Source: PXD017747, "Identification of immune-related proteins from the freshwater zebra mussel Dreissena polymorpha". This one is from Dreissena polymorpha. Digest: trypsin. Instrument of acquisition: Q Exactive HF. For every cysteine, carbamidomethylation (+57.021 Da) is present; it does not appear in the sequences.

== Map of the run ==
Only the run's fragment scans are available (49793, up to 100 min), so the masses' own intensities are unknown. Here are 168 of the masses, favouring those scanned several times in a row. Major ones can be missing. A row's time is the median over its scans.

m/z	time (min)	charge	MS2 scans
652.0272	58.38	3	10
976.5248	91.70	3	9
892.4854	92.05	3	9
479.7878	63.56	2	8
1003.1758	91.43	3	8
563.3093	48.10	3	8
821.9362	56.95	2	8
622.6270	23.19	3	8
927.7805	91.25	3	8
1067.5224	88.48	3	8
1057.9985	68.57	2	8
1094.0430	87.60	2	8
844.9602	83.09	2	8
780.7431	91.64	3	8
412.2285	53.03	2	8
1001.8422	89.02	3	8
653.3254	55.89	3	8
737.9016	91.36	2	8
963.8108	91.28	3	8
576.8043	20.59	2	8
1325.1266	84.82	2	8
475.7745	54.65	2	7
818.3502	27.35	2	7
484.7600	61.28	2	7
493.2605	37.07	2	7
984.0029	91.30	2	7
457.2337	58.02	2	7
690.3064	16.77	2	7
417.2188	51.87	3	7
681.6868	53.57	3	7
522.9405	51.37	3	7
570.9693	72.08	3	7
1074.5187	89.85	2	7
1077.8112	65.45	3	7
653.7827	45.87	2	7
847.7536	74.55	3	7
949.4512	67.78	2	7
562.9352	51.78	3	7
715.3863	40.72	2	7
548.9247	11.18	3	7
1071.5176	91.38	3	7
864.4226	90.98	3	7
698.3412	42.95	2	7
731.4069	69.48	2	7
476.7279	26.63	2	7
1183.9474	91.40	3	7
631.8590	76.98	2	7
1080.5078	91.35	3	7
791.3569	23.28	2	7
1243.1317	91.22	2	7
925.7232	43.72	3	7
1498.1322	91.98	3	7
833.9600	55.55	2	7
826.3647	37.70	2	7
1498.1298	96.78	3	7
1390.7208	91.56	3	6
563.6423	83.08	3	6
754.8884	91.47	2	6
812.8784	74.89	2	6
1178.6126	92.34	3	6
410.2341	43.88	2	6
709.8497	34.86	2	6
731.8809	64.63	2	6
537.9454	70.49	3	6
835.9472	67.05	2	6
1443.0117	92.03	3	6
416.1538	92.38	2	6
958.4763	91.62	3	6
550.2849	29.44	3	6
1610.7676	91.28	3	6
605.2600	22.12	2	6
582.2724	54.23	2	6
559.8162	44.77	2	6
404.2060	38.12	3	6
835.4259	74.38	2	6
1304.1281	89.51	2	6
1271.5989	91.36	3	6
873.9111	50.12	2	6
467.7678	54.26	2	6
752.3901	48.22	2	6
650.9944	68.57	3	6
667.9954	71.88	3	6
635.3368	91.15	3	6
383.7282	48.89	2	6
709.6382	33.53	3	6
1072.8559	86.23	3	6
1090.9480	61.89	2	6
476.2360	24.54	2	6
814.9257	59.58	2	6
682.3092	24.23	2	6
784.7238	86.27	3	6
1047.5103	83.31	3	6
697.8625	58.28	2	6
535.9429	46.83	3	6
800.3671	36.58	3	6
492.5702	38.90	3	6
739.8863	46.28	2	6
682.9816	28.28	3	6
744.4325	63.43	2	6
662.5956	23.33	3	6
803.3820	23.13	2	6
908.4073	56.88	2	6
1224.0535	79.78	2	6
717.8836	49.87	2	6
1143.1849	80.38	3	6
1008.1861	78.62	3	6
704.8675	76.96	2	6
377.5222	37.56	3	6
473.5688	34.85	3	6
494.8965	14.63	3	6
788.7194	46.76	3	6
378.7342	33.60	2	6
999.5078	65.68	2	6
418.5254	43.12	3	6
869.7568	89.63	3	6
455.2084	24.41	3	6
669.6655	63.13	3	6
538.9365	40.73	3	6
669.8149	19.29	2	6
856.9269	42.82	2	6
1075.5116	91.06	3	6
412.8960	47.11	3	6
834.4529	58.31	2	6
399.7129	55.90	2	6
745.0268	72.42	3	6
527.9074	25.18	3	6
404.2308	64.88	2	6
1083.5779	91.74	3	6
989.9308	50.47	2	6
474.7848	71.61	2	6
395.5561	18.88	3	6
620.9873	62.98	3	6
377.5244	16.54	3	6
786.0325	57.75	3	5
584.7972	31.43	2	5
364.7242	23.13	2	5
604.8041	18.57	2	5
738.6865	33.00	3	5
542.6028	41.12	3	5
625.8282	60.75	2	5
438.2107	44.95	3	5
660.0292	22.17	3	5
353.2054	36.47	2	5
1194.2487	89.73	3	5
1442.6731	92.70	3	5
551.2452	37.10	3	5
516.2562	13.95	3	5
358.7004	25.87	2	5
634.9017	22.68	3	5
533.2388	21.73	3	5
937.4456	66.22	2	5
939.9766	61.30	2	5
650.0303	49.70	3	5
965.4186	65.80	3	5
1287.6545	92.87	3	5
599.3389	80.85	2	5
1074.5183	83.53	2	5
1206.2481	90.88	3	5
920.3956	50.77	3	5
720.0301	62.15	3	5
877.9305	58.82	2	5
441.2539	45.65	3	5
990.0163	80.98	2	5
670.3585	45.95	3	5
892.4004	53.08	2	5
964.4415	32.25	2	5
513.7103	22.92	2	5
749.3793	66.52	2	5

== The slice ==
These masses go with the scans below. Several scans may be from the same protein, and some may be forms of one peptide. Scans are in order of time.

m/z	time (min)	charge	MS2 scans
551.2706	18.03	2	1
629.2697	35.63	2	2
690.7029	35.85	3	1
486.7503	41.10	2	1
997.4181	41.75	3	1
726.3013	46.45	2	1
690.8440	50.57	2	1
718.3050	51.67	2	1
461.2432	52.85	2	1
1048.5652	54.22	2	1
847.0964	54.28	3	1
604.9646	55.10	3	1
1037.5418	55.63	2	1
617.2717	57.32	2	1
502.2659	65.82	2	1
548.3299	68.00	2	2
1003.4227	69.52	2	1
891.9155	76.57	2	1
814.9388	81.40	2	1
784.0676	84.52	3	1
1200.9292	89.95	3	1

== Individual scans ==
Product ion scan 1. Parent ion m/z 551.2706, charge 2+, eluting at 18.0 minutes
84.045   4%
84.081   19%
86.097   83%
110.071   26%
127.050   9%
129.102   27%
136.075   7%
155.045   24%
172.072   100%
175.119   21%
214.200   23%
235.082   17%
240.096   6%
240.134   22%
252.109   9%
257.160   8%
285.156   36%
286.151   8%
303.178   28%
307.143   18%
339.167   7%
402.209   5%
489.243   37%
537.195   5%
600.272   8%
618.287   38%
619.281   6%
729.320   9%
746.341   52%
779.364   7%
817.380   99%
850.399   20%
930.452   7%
Annotation: 84.045 -> E-H2O immonium | 86.097 -> L/I immonium | 155.045 -> b(2)-NH3 | 172.072 -> b(2) | 175.119 -> y(1) | 257.160 -> a(3) | 285.156 -> b(3) | 286.151 -> y(2)-NH3 | 303.178 -> y(2) | 339.167 -> b(4)-NH3 | 489.243 -> y(4) | 600.272 -> y(5)-H2O | 618.287 -> y(5) | 729.320 -> y(6)-NH3 | 746.341 -> y(6) | 817.380 -> y(7)
Best candidate: GNIAQEGEQR
Confidence: confident
Protein: Chitin-binding type-2 domain-containing protein (DPMN_064731, A0A9D4CE42)

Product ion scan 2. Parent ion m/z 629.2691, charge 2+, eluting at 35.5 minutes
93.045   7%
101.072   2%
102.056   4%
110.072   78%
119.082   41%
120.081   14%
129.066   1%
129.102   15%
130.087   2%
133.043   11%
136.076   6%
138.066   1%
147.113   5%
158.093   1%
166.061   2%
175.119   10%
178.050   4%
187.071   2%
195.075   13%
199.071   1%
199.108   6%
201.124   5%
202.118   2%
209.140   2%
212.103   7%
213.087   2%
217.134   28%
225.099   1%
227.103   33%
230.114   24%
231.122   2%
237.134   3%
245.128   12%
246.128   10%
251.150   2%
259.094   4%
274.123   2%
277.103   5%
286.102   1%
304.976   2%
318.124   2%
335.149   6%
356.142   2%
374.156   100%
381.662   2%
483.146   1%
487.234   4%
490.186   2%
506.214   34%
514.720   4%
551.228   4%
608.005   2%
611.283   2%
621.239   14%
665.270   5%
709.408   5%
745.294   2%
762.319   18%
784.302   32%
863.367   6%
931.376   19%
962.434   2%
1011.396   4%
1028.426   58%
Annotation: 101.072 -> Q immonium | 120.081 -> F immonium | 133.043 -> C(cam) immonium | 136.076 -> Y immonium | 158.093 -> y(1)-NH3 | 175.119 -> y(1) | 202.118 -> a(2) | 212.103 -> b(2)-H2O | 213.087 -> b(2)-NH3 | 230.114 -> b(2) | 318.124 -> y(2)-NH3 | 335.149 -> y(2) | 506.214 -> y(4) | 514.720 -> y(8)++ | 621.239 -> y(5) | 784.302 -> y(6) | 931.376 -> y(7) | 1011.396 -> y(8)-NH3 | 1028.426 -> y(8)
Best candidate: TQPFYDGNCR
Confidence: confident
Protein: Chitin-binding type-2 domain-containing protein (DPMN_064731, A0A9D4CE42)

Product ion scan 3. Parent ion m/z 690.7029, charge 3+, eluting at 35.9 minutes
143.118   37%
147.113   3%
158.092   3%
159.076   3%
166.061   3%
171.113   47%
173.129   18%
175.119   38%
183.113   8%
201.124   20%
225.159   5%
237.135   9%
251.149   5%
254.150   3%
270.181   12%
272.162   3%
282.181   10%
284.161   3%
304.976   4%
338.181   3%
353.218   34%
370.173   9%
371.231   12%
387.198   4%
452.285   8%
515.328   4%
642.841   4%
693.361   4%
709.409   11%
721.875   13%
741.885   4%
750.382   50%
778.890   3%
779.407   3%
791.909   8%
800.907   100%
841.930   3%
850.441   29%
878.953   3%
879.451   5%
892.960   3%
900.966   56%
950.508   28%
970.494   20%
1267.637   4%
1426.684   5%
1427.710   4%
Annotation: 143.118 -> a(2) | 158.092 -> y(1)-NH3 | 159.076 -> int TG | 171.113 -> b(2) | 173.129 -> int VT-CO | 175.119 -> y(1) | 183.113 -> int VT-H2O | 201.124 -> int VT | 270.181 -> b(3) | 353.218 -> b(4)-H2O | 370.173 -> y(3)-NH3 | 371.231 -> b(4) | 387.198 -> y(3) | 452.285 -> b(5)-H2O | 642.841 -> y(12)++ | 693.361 -> y(13)++ | 721.875 -> y(14)++ | 750.382 -> y(15)++ | 791.909 -> y(16)-H2O++ | 800.907 -> y(16)++ | 841.930 -> y(17)-NH3++ | 850.441 -> y(17)++ | 900.966 -> y(18)++ | 950.508 -> y(19)++ | 970.494 -> y(9) | 1267.637 -> y(12)-NH3
Best candidate: AVVTVTGGTGTRPVQTGTPDR
Confidence: confident
Protein: Chitin-binding type-2 domain-containing protein (DPMN_064731, A0A9D4CE42)

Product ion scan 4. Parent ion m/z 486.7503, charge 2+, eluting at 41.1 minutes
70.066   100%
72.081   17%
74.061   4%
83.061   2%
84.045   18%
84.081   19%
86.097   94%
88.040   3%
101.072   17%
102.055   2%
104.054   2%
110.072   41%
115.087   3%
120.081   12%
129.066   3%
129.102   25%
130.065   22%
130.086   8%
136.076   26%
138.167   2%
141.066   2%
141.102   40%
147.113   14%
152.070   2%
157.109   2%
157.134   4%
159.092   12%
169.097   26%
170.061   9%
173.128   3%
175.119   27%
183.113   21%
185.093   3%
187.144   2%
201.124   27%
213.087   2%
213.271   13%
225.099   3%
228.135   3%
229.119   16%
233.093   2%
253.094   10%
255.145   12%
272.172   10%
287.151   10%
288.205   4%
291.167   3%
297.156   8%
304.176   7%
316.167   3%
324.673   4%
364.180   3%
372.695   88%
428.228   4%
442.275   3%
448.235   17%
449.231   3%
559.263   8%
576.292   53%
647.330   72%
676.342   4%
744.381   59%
Annotation: 70.066 -> P immonium | 84.045 -> Q-NH3 immonium | 86.097 -> L/I immonium | 88.040 -> D immonium | 101.072 -> Q immonium | 141.102 -> int PA-CO | 157.109 -> y(1)-H2O | 169.097 -> int PA | 175.119 -> y(1) | 185.093 -> int DP-CO | 201.124 -> a(2) | 213.087 -> int DP | 229.119 -> b(2) | 288.205 -> y(2) | 297.156 -> int PAQ | 364.180 -> y(6)-NH3++ | 372.695 -> y(6)++ | 448.235 -> y(3) | 559.263 -> y(4)-NH3 | 576.292 -> y(4) | 647.330 -> y(5) | 744.381 -> y(6)
Best candidate: LDPAQCLR
Confidence: confident
Protein: Chitin-binding type-2 domain-containing protein (DPMN_064731, A0A9D4CE42)

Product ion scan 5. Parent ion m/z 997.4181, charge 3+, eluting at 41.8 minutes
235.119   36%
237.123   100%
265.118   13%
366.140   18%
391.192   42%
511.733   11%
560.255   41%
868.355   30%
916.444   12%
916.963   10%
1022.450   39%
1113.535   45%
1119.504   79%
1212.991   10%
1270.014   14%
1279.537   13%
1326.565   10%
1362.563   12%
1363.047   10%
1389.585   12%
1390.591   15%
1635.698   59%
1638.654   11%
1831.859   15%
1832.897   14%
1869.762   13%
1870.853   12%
Annotation: 235.119 -> int HP | 237.123 -> a(2) | 265.118 -> b(2) | 391.192 -> y(3) | 511.733 -> y(9)++ | 560.255 -> y(10)++ | 1022.450 -> y(9) | 1119.504 -> y(10) | 1279.537 -> y(11) | 1362.563 -> y(23)++ | 1635.698 -> y(14)
Best candidate: TYWNCEAGHPHPVCCPPGQAYDSER selected as M+2
Confidence: fairly confident
Alternatives: TYWN(deam)CEAGHPHPVCCPPGQAYDSER selected as M+1 (doubtful)
A deamidated peptide is hard to tell from a heavier isotope of the unmodified one.
Protein: Chitin-binding type-2 domain-containing protein (DPMN_064731, A0A9D4CE42)

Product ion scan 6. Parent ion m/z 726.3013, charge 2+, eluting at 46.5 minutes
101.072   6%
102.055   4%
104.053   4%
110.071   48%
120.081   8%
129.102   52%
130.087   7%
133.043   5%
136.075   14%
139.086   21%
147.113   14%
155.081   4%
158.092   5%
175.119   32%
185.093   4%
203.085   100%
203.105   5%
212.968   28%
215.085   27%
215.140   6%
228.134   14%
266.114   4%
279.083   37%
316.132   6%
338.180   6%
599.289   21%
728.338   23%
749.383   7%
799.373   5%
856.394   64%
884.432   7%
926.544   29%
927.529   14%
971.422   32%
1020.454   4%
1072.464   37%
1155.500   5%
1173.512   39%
Annotation: 102.055 -> E immonium | 104.053 -> M immonium | 120.081 -> F immonium | 136.075 -> Y immonium | 158.092 -> y(1)-NH3 | 175.119 -> y(1) | 215.085 -> b(2)-CH4SO | 279.083 -> b(2) | 316.132 -> b(3)-CH4SO | 338.180 -> y(2) | 599.289 -> y(4) | 728.338 -> y(5) | 799.373 -> y(6) | 856.394 -> y(7) | 971.422 -> y(8) | 1072.464 -> y(9) | 1155.500 -> y(10)-H2O | 1173.512 -> y(10)
Best candidate: MM(ox)TTDGAEFNYR
Confidence: tentative
Alternatives: M(ox)MTTDGAEFNYR (tentative)
Localization is not certain.
Protein: Chitin-binding type-2 domain-containing protein (DPMN_064731, A0A9D4CE42)

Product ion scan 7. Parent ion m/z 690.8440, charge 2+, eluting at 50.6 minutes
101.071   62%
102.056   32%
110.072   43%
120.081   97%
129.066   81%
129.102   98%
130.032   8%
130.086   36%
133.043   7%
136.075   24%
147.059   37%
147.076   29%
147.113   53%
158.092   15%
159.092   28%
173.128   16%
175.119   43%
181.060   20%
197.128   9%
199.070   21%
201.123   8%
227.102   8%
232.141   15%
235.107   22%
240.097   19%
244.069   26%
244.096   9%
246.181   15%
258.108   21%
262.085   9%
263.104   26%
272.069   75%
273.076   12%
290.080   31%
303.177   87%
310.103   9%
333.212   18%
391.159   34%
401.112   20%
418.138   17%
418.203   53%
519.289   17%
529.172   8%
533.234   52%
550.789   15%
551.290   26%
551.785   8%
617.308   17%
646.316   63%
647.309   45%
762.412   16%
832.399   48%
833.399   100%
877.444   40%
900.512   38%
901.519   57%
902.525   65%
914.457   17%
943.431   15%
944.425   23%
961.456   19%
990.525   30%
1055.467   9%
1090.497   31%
Annotation: 101.071 -> Q immonium | 120.081 -> F immonium | 129.102 -> y(1)-H2O | 130.086 -> y(1)-NH3 | 147.113 -> y(1) | 159.092 -> W immonium | 235.107 -> a(2) | 246.181 -> y(2) | 263.104 -> b(2) | 333.212 -> y(3) | 391.159 -> b(3) | 519.289 -> y(4) | 550.789 -> y(9)-H2O++ | 617.308 -> y(10)++ | 762.412 -> y(6) | 877.444 -> y(7) | 990.525 -> y(8)
Best candidate: FDQLDDKWSVK
Confidence: confident
Protein: Chitin-binding type-2 domain-containing protein (DPMN_064731, A0A9D4CE42)
Another precursor seems to contribute: ECEQWLDDAGR [z=2] - 175.119 -> y(1) | 232.141 -> y(2) | 290.080 -> b(2) | 303.177 -> y(3) | 418.203 -> y(4) | 533.234 -> y(5) | 646.316 -> y(6)

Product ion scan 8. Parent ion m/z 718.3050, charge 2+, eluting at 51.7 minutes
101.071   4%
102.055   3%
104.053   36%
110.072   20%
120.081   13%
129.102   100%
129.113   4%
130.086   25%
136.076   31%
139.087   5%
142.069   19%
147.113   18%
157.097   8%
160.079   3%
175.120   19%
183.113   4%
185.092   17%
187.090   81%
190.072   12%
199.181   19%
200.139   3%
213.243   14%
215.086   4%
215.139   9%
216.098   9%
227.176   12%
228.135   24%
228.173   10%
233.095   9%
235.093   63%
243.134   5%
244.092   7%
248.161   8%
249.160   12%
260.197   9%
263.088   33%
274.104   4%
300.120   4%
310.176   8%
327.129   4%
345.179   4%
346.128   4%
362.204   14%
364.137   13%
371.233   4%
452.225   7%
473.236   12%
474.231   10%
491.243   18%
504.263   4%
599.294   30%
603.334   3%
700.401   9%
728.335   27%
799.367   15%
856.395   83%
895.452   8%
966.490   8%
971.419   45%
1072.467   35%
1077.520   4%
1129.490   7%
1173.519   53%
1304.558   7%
Annotation: 102.055 -> E immonium | 104.053 -> M immonium | 120.081 -> F immonium | 129.113 -> R immonium | 136.076 -> Y immonium | 175.120 -> y(1) | 215.086 -> int MT-H2O | 233.095 -> int MT | 235.093 -> a(2) | 244.092 -> int DGA | 263.088 -> b(2) | 274.104 -> int TDG | 346.128 -> b(3)-H2O | 364.137 -> b(3) | 452.225 -> y(3) | 599.294 -> y(4) | 728.335 -> y(5) | 799.367 -> y(6) | 856.395 -> y(7) | 971.419 -> y(8) | 1072.467 -> y(9) | 1173.519 -> y(10) | 1304.558 -> y(11)
Best candidate: MMTTDGAEFNYR
Confidence: confident
Protein: Chitin-binding type-2 domain-containing protein (DPMN_064731, A0A9D4CE42)

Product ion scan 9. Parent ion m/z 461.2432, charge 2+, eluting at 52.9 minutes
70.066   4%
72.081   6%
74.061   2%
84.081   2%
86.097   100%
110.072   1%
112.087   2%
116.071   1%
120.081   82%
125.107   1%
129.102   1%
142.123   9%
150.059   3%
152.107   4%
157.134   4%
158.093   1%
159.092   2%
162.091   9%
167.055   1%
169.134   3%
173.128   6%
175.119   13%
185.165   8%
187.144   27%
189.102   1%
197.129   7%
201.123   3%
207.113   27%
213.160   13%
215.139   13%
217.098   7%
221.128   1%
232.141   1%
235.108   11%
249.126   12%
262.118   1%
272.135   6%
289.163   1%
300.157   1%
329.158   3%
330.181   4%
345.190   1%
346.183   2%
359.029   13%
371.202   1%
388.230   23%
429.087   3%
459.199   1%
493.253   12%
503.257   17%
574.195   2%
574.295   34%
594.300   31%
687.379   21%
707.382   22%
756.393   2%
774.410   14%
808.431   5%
Annotation: 72.081 -> V immonium | 86.097 -> L/I immonium | 112.087 -> R-NH3 immonium | 120.081 -> F immonium | 158.093 -> y(1)-NH3 | 173.128 -> int SL-CO | 175.119 -> y(1) | 201.123 -> int SL | 207.113 -> a(2) | 217.098 -> b(2)-H2O | 235.108 -> b(2) | 272.135 -> y(2)-NH3 | 289.163 -> y(2) | 300.157 -> int LAD | 330.181 -> b(3)-H2O | 371.202 -> y(3)-NH3 | 388.230 -> y(3) | 503.257 -> y(4) | 574.295 -> y(5) | 687.379 -> y(6) | 756.393 -> y(7)-H2O | 774.410 -> y(7)
Best candidate: FSLADVNR
Confidence: confident
Protein: Chitin-binding type-2 domain-containing protein (DPMN_064731, A0A9D4CE42)
Another precursor seems to contribute: LTITFNGR [z=2] - 215.139 -> b(2) | 232.141 -> y(2) | 346.183 -> y(3) | 493.253 -> y(4) | 594.300 -> y(5) | 707.382 -> y(6) | 808.431 -> y(7)

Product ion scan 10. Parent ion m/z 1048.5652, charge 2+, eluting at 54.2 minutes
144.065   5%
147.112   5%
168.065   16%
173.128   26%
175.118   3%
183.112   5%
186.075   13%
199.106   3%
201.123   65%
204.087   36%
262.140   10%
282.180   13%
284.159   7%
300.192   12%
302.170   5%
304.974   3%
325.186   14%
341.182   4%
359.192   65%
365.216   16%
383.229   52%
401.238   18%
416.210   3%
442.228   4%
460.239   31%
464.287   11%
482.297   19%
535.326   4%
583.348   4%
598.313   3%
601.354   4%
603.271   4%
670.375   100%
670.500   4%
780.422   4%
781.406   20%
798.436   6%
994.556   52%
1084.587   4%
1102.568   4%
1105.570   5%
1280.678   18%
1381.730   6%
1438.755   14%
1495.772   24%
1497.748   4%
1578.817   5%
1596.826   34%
Annotation: 147.112 -> y(1) | 173.128 -> a(2) | 183.112 -> b(2)-H2O | 199.106 -> int TP | 201.123 -> b(2) | 262.140 -> y(2) | 282.180 -> b(3)-H2O | 284.159 -> int TVT-H2O | 300.192 -> b(3) | 302.170 -> int TVT | 325.186 -> int QPV | 341.182 -> y(3)-H2O | 359.192 -> y(3) | 383.229 -> b(4)-H2O | 401.238 -> b(4) | 442.228 -> y(4)-H2O | 460.239 -> y(4) | 482.297 -> b(5)-H2O | 535.326 -> int PVQPI | 583.348 -> b(6)-H2O | 601.354 -> b(6) | 670.375 -> y(6) | 780.422 -> y(7)-H2O | 781.406 -> y(7)-NH3 | 798.436 -> y(7) | 994.556 -> y(9) | 1102.568 -> b(12) | 1280.678 -> y(12) | 1381.730 -> y(13) | 1438.755 -> y(14) | 1495.772 -> y(15) | 1578.817 -> y(16)-H2O | 1596.826 -> y(16)
Best candidate: TVVTVTGGTGTQPVQPITPDK
Confidence: confident
Protein: Chitin-binding type-2 domain-containing protein (DPMN_064731, A0A9D4CE42)

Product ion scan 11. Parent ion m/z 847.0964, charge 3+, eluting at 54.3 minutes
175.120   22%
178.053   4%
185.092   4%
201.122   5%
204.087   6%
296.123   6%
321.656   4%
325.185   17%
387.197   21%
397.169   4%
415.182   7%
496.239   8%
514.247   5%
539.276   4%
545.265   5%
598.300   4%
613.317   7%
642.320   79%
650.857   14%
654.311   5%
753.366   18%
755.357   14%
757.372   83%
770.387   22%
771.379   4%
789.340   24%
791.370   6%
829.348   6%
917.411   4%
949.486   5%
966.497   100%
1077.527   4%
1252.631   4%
Annotation: 175.120 -> y(1) | 185.092 -> int PS | 201.122 -> int TV | 325.185 -> int QPV | 387.197 -> y(3) | 415.182 -> int TPSE | 514.247 -> int PSETV | 539.276 -> y(10)-NH3++ | 545.265 -> y(5) | 598.300 -> y(11)++ | 613.317 -> int PSETVV | 642.320 -> y(6) | 654.311 -> b(7)-H2O | 753.366 -> b(8)-H2O | 770.387 -> y(7) | 771.379 -> b(8) | 949.486 -> y(9)-NH3 | 966.497 -> y(9) | 1077.527 -> y(10)-NH3 | 1252.631 -> y(12)
Best candidate: GTPSETVVTVTGGTGTQPVQPGTPDR
Confidence: fairly confident
Protein: Chitin-binding type-2 domain-containing protein (DPMN_064731, A0A9D4CE42)

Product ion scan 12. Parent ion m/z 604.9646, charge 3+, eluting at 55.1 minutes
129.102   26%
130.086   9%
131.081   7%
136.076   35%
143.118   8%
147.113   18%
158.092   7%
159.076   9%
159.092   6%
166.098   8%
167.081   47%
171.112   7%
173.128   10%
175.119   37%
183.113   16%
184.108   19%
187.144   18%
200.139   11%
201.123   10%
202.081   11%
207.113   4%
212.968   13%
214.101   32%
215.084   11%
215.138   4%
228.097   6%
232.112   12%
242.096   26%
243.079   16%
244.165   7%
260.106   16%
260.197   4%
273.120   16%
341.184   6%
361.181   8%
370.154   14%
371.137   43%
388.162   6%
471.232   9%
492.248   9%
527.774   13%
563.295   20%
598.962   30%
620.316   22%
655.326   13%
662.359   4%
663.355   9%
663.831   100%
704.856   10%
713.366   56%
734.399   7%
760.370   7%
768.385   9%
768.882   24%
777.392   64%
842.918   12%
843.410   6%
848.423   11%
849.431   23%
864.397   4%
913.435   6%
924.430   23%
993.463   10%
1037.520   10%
Annotation: 136.076 -> Y immonium | 158.092 -> y(1)-NH3 | 175.119 -> y(1) | 202.081 -> int SN | 232.112 -> a(2) | 242.096 -> b(2)-H2O | 243.079 -> b(2)-NH3 | 260.106 -> b(2) | 273.120 -> int SNA | 361.181 -> y(3) | 370.154 -> b(3)-H2O | 371.137 -> b(3)-NH3 | 388.162 -> b(3) | 471.232 -> y(7)++ | 527.774 -> y(8)++ | 563.295 -> y(9)++ | 598.962 -> prec-H2O+++ | 620.316 -> y(10)++ | 655.326 -> y(11)-NH3++ | 663.831 -> y(11)++ | 704.856 -> y(12)-NH3++ | 713.366 -> y(12)++ | 768.385 -> y(13)-H2O++ | 768.882 -> y(13)-NH3++ | 777.392 -> y(13)++ | 842.918 -> y(14)++ | 924.430 -> y(7)-NH3 | 1037.520 -> y(8)-NH3
Best candidate: QMQVSNALFNYRGER
Confidence: confident
Protein: Chitin-binding type-2 domain-containing protein (DPMN_064731, A0A9D4CE42)

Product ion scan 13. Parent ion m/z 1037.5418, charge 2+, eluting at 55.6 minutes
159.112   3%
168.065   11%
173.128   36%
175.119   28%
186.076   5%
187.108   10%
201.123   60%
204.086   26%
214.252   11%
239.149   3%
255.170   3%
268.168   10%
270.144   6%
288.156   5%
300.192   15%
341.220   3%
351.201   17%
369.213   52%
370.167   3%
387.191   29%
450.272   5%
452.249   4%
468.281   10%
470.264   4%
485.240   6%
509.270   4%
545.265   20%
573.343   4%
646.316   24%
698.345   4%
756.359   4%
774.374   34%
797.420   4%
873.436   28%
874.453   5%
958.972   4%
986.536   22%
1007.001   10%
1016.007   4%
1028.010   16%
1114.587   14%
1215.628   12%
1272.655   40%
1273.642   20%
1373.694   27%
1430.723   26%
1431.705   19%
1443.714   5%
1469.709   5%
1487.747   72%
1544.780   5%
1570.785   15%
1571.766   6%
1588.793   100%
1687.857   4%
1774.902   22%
Annotation: 159.112 -> int VS-CO | 173.128 -> a(2) | 175.119 -> y(1) | 187.108 -> int VS | 201.123 -> b(2) | 270.144 -> int SVT-H2O | 288.156 -> int SVT | 300.192 -> b(3) | 341.220 -> int QLV | 369.213 -> b(4)-H2O | 370.167 -> y(3)-NH3 | 468.281 -> b(5)-H2O | 545.265 -> y(5) | 646.316 -> y(6) | 756.359 -> y(7)-H2O | 774.374 -> y(7) | 873.436 -> y(8) | 986.536 -> y(9) | 1114.587 -> y(10) | 1215.628 -> y(11) | 1272.655 -> y(12) | 1373.694 -> y(13) | 1430.723 -> y(14) | 1487.747 -> y(15) | 1570.785 -> y(16)-H2O | 1571.766 -> y(16)-NH3 | 1588.793 -> y(16) | 1774.902 -> y(18)
Best candidate: TVVSVTGGTGTQLVQTGTPDR
Confidence: confident
Protein: Chitin-binding type-2 domain-containing protein (DPMN_064731, A0A9D4CE42)

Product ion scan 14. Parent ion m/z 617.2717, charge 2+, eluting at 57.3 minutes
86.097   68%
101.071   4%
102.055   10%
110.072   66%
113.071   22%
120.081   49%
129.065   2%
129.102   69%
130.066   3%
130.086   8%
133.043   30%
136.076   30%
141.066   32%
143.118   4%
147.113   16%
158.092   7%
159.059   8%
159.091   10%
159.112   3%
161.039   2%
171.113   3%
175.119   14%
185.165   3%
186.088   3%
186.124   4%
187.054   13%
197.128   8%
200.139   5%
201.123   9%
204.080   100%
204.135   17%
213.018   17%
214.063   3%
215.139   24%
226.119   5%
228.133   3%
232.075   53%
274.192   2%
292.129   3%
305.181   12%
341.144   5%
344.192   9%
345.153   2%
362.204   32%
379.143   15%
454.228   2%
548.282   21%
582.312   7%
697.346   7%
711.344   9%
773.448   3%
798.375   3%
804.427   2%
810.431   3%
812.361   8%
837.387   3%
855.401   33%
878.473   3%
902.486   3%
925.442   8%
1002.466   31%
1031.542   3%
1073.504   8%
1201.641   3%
Annotation: 120.081 -> F immonium | 129.102 -> y(1)-H2O | 130.086 -> y(1)-NH3 | 133.043 -> a(1) | 136.076 -> Y immonium | 147.113 -> y(1) | 159.091 -> W immonium | 186.124 -> y(2)-H2O | 204.080 -> a(2) | 204.135 -> y(2) | 214.063 -> b(2)-H2O | 232.075 -> b(2) | 292.129 -> int FGS | 305.181 -> y(3) | 344.192 -> y(4)-H2O | 345.153 -> int WGT | 362.204 -> y(4) | 379.143 -> b(3) | 548.282 -> y(5) | 711.344 -> y(6) | 798.375 -> y(7) | 837.387 -> y(8)-H2O | 855.401 -> y(8) | 1002.466 -> y(9) | 1073.504 -> y(10)
Best candidate: CAFGSYWGTGK
Confidence: confident
Protein: Chitin-binding type-2 domain-containing protein (DPMN_064731, A0A9D4CE42)

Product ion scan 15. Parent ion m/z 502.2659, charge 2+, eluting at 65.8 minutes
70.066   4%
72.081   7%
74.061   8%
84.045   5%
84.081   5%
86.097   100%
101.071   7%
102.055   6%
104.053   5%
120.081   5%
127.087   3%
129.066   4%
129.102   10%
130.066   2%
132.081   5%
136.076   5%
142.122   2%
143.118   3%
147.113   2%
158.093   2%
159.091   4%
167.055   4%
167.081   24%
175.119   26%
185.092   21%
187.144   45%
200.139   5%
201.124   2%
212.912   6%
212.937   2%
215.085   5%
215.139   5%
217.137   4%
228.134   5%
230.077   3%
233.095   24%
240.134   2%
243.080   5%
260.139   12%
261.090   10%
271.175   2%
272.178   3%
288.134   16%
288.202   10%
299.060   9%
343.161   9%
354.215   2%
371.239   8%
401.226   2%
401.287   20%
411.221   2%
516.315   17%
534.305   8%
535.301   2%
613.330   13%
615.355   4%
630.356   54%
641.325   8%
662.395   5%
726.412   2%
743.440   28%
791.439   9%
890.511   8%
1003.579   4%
Annotation: 84.045 -> E-H2O immonium | 86.097 -> L/I immonium | 102.055 -> a(1) | 104.053 -> M immonium | 158.093 -> y(1)-NH3 | 175.119 -> y(1) | 200.139 -> int IN-CO | 228.134 -> int IN | 230.077 -> int ND | 233.095 -> a(2) | 243.080 -> b(2)-H2O | 261.090 -> b(2) | 271.175 -> y(2)-NH3 | 288.202 -> y(2) | 343.161 -> int IND | 401.287 -> y(3) | 516.315 -> y(4) | 613.330 -> y(5)-NH3 | 630.356 -> y(5) | 726.412 -> y(6)-NH3 | 743.440 -> y(6)
Best candidate: EMINDLLR
Confidence: confident
Protein: Chitin-binding type-2 domain-containing protein (DPMN_064731, A0A9D4CE42)
Another precursor seems to contribute: TLTWLVEKYPVR [z=3] - 215.139 -> b(2) | 371.239 -> y(3) | 534.305 -> y(4) | 662.395 -> y(5) | 791.439 -> y(6) | 890.511 -> y(7)

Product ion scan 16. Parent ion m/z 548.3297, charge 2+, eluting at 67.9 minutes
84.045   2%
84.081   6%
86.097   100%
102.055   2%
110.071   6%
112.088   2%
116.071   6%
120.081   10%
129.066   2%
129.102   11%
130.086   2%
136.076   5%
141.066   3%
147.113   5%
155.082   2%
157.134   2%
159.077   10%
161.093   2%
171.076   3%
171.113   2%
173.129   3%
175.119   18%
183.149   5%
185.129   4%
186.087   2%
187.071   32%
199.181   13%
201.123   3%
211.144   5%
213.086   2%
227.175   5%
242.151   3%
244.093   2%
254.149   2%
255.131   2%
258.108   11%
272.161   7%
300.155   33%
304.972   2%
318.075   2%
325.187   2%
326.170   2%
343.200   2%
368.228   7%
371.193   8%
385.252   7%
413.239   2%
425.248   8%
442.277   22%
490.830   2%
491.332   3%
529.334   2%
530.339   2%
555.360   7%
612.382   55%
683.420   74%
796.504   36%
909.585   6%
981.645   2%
Annotation: 84.045 -> E-H2O immonium | 86.097 -> L/I immonium | 102.055 -> E immonium | 112.088 -> R-NH3 immonium | 129.066 -> int AG | 155.082 -> int GP | 157.134 -> int IA-CO | 159.077 -> a(2) | 171.113 -> int GL | 175.119 -> y(1) | 183.149 -> int PL-CO | 185.129 -> int IA | 187.071 -> b(2) | 199.181 -> int II-CO | 211.144 -> int PL | 227.175 -> int II | 242.151 -> int IAG | 272.161 -> a(3) | 300.155 -> b(3) | 325.187 -> int GLGP | 368.228 -> y(3)-NH3 | 385.252 -> y(3) | 413.239 -> b(4) | 425.248 -> y(4)-NH3 | 442.277 -> y(4) | 555.360 -> y(5) | 612.382 -> y(6) | 683.420 -> y(7) | 796.504 -> y(8) | 909.585 -> y(9)
Best candidate: GEIIAGLGPLR
Confidence: confident
Protein: Chitin-binding type-2 domain-containing protein (DPMN_064731, A0A9D4CE42)

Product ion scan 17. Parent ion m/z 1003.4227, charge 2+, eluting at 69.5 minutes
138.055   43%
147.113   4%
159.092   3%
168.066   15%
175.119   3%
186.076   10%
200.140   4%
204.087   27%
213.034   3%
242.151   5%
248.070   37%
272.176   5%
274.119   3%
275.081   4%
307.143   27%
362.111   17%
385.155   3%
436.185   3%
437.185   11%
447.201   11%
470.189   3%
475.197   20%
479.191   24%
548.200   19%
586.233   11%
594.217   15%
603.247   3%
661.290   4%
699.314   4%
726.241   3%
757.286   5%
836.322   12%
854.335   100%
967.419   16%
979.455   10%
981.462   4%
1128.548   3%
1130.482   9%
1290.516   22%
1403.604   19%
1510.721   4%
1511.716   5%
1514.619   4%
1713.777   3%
Annotation: 147.113 -> y(1) | 242.151 -> int LQ | 248.070 -> b(2) | 275.081 -> int CN | 307.143 -> y(2) | 362.111 -> b(3) | 437.185 -> int ICY | 447.201 -> a(4) | 475.197 -> b(4) | 479.191 -> y(4) | 548.200 -> int PYDGD | 586.233 -> b(5)-NH3 | 594.217 -> y(5) | 699.314 -> b(6)-NH3 | 757.286 -> y(6) | 836.322 -> y(7)-H2O | 854.335 -> y(7) | 967.419 -> y(8) | 1130.482 -> y(9) | 1290.516 -> y(10) | 1403.604 -> y(11) | 1514.619 -> y(12)-NH3
Best candidate: SCNLQICYLPYDGDCK
Confidence: confident
Protein: Chitin-binding type-2 domain-containing protein (DPMN_064731, A0A9D4CE42)

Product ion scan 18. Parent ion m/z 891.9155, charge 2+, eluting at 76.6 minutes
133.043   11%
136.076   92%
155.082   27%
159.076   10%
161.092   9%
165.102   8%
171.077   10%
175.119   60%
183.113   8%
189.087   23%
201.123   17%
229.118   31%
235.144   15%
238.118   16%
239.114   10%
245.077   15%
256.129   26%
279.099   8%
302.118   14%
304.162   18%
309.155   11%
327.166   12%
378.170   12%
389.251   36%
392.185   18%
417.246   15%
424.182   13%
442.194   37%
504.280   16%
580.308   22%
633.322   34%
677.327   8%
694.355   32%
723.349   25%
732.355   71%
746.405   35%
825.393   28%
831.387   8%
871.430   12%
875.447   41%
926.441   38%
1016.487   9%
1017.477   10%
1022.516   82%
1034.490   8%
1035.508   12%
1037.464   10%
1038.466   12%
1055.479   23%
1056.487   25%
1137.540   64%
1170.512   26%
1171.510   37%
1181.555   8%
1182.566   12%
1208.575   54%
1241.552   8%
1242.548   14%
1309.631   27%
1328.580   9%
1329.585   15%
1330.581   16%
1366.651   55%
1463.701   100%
Annotation: 155.082 -> int PG | 159.076 -> int GT | 161.092 -> a(2) | 171.077 -> b(2)-H2O | 175.119 -> y(1) | 189.087 -> b(2) | 201.123 -> int DL-CO | 229.118 -> int DL | 238.118 -> int PGT-H2O | 245.077 -> int ED | 256.129 -> int PGT | 302.118 -> b(3)-H2O | 327.166 -> int PGTA | 389.251 -> y(3) | 442.194 -> int PGTAD | 504.280 -> y(4) | 633.322 -> y(5) | 723.349 -> y(13)-H2O++ | 732.355 -> y(13)++ | 746.405 -> y(6) | 875.447 -> y(7) | 1022.516 -> y(8) | 1137.540 -> y(9) | 1208.575 -> y(10) | 1309.631 -> y(11) | 1366.651 -> y(12) | 1463.701 -> y(13)
Best candidate: TSMPGTADFEIEDLTR
Confidence: confident
Protein: Chitin-binding type-2 domain-containing protein (DPMN_064731, A0A9D4CE42)

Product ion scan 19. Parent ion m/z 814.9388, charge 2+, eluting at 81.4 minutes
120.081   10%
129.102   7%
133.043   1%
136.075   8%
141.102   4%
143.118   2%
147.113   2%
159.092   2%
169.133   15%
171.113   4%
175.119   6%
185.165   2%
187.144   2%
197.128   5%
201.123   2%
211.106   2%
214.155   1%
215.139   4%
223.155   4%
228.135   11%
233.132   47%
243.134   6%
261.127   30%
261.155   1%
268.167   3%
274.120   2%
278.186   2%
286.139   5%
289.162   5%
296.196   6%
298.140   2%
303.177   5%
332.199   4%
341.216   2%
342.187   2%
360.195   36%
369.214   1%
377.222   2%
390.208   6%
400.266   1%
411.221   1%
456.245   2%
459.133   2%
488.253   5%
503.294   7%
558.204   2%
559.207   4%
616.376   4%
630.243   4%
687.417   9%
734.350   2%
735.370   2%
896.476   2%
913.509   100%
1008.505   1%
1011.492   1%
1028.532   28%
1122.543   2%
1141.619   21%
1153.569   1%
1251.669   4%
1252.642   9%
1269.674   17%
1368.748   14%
Annotation: 175.119 -> y(1) | 187.144 -> int LT-CO | 197.128 -> b(2)-CH4SO | 215.139 -> int LT | 228.135 -> int VQ | 233.132 -> a(2) | 261.127 -> b(2) | 289.162 -> y(3) | 296.196 -> b(3)-CH4SO | 298.140 -> int PEA | 332.199 -> a(3) | 341.216 -> int IVQ | 342.187 -> b(3)-H2O | 360.195 -> b(3) | 390.208 -> y(4) | 411.221 -> int PEAI | 456.245 -> int VQLD | 488.253 -> b(4) | 503.294 -> y(5) | 616.376 -> y(6) | 687.417 -> y(7) | 896.476 -> y(9)-NH3 | 913.509 -> y(9) | 1028.532 -> y(10) | 1141.619 -> y(11) | 1251.669 -> y(12)-H2O | 1252.642 -> y(12)-NH3 | 1269.674 -> y(12) | 1368.748 -> y(13)
Best candidate: M(ox)IVQLDPEAILTGGR
Confidence: confident
Protein: Chitin-binding type-2 domain-containing protein (DPMN_064731, A0A9D4CE42)

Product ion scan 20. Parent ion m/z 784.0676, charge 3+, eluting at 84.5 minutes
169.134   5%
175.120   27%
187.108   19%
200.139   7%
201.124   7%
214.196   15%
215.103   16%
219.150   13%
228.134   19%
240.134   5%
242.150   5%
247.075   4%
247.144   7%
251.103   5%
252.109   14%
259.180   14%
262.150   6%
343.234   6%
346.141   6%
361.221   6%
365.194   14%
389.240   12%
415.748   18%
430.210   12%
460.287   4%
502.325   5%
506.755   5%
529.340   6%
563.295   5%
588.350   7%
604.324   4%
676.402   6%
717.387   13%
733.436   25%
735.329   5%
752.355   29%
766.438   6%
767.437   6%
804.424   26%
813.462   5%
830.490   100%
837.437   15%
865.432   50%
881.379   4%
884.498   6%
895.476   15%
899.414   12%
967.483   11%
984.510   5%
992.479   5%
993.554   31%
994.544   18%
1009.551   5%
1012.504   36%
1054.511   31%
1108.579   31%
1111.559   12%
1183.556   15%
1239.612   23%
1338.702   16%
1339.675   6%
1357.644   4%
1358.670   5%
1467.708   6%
Annotation: 175.120 -> y(1) | 219.150 -> int FV-CO | 242.150 -> int QI | 247.075 -> int MD | 247.144 -> int FV | 252.109 -> b(2) | 346.141 -> int VMD | 365.194 -> b(3) | 415.748 -> y(7)++ | 430.210 -> int PGFQ | 506.755 -> b(9)++ | 529.340 -> y(4) | 733.436 -> y(6) | 735.329 -> b(7)-NH3 | 752.355 -> b(7) | 813.462 -> y(7)-NH3 | 830.490 -> y(7) | 837.437 -> a(8) | 865.432 -> b(8) | 984.510 -> y(17)-H2O++ | 993.554 -> y(8) | 1012.504 -> b(9) | 1108.579 -> y(9) | 1111.559 -> b(10) | 1239.612 -> y(10) | 1338.702 -> y(11) | 1357.644 -> b(12)
Best candidate: NHIGCLGIFVMDYPGFQIIR
Confidence: confident
Protein: Phosphatidylinositol-specific phospholipase C X domain-containing protein (DPMN_137937, A0A9D4G5N2)

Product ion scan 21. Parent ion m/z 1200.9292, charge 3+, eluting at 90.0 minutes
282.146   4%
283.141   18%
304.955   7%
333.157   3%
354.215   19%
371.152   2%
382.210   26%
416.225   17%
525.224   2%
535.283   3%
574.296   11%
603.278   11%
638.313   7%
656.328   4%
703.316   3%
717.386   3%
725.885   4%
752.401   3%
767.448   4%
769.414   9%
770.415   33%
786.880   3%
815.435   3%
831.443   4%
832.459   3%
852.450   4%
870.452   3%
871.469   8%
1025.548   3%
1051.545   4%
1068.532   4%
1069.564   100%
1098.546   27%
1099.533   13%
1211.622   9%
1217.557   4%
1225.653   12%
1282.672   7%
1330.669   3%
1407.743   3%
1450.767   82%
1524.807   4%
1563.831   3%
Annotation: 283.141 -> int PQG | 333.157 -> int FGQ | 382.210 -> int PQGV | 416.225 -> y(4) | 525.224 -> b(6)-H2O | 535.283 -> y(11)++ | 574.296 -> y(6) | 638.313 -> b(7)-H2O | 656.328 -> b(7) | 717.386 -> y(15)-NH3++ | 725.885 -> y(15)++ | 752.401 -> y(8)-H2O | 769.414 -> b(8) | 770.415 -> y(8) | 852.450 -> b(9)-H2O | 870.452 -> b(9) | 871.469 -> y(9) | 1051.545 -> y(11)-H2O | 1068.532 -> b(11)-H2O | 1069.564 -> y(11) | 1217.557 -> b(12) | 1225.653 -> y(13) | 1330.669 -> b(13) | 1450.767 -> y(15) | 1563.831 -> y(16)
Best candidate: AGPTDTLLTSEMIN(deam)QMFGQIPQGVPTTPVGTPSGR selected as M+1
Confidence: doubtful
Alternatives: AGPTDTLLTSEMINQMFGQ(deam)IPQGVPTTPVGTPSGR selected as M+1 (doubtful); AGPTDTLLTSEMINQMFGQIPQGVPTTPVGTPSGR selected as M+2 (doubtful); AGPTDTLLTSEMINQ(deam)MFGQIPQGVPTTPVGTPSGR selected as M+1 (doubtful)
A deamidated peptide is hard to tell from a heavier isotope of the unmodified one.
Protein: Chitin-binding type-2 domain-containing protein (DPMN_064731, A0A9D4CE42)

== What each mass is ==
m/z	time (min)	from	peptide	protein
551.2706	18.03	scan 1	GNIAQEGEQR	Chitin-binding type-2 domain-containing protein (A0A9D4CE42)
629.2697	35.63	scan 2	TQPFYDGNCR	Chitin-binding type-2 domain-containing protein (A0A9D4CE42)
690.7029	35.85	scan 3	AVVTVTGGTGTRPVQTGTPDR	Chitin-binding type-2 domain-containing protein (A0A9D4CE42)
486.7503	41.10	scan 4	LDPAQCLR	Chitin-binding type-2 domain-containing protein (A0A9D4CE42)
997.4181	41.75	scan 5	TYWNCEAGHPHPVCCPPGQAYDSER selected as M+2	Chitin-binding type-2 domain-containing protein (A0A9D4CE42)
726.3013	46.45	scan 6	MM(ox)TTDGAEFNYR (site uncertain)	Chitin-binding type-2 domain-containing protein (A0A9D4CE42)
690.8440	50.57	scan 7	FDQLDDKWSVK	Chitin-binding type-2 domain-containing protein (A0A9D4CE42)
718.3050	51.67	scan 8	MMTTDGAEFNYR	Chitin-binding type-2 domain-containing protein (A0A9D4CE42)
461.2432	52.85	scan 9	FSLADVNR	Chitin-binding type-2 domain-containing protein (A0A9D4CE42)
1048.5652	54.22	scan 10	TVVTVTGGTGTQPVQPITPDK	Chitin-binding type-2 domain-containing protein (A0A9D4CE42)
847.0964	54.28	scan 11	GTPSETVVTVTGGTGTQPVQPGTPDR	Chitin-binding type-2 domain-containing protein (A0A9D4CE42)
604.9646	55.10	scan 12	QMQVSNALFNYRGER	Chitin-binding type-2 domain-containing protein (A0A9D4CE42)
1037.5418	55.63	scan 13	TVVSVTGGTGTQLVQTGTPDR	Chitin-binding type-2 domain-containing protein (A0A9D4CE42)
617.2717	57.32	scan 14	CAFGSYWGTGK	Chitin-binding type-2 domain-containing protein (A0A9D4CE42)
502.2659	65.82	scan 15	EMINDLLR	Chitin-binding type-2 domain-containing protein (A0A9D4CE42)
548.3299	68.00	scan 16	GEIIAGLGPLR	Chitin-binding type-2 domain-containing protein (A0A9D4CE42)
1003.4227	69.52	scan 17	SCNLQICYLPYDGDCK	Chitin-binding type-2 domain-containing protein (A0A9D4CE42)
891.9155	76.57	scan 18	TSMPGTADFEIEDLTR	Chitin-binding type-2 domain-containing protein (A0A9D4CE42)
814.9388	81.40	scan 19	M(ox)IVQLDPEAILTGGR	Chitin-binding type-2 domain-containing protein (A0A9D4CE42)
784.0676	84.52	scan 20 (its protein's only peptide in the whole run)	NHIGCLGIFVMDYPGFQIIR	Phosphatidylinositol-specific phospholipase C X domain-containing protein (A0A9D4G5N2) (rests on one peptide)
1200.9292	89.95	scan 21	AGPTDTLLTSEMIN(deam)QMFGQIPQGVPTTPVGTPSGR selected as M+1 (uncertain)	Chitin-binding type-2 domain-containing protein (A0A9D4CE42)

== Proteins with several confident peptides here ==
- Scans 1, 2, 3, 4, 5, 6, 7, 8, 9, 10, 11, 12, 13, 14, 15, 16, 17, 18, 19 and 21: 19 peptides of Chitin-binding type-2 domain-containing protein (DPMN_064731, A0A9D4CE42). These scans cover residues 34-48, 189-203, 230-245, 249-270, 325-359, 525-532, 546-553, 704-729, 856-876, 919-939, 1045-1065, 1258-1281, 1301-1311, 1404-1438, 1585-1595 and 1741-1751 of its 1800 residues.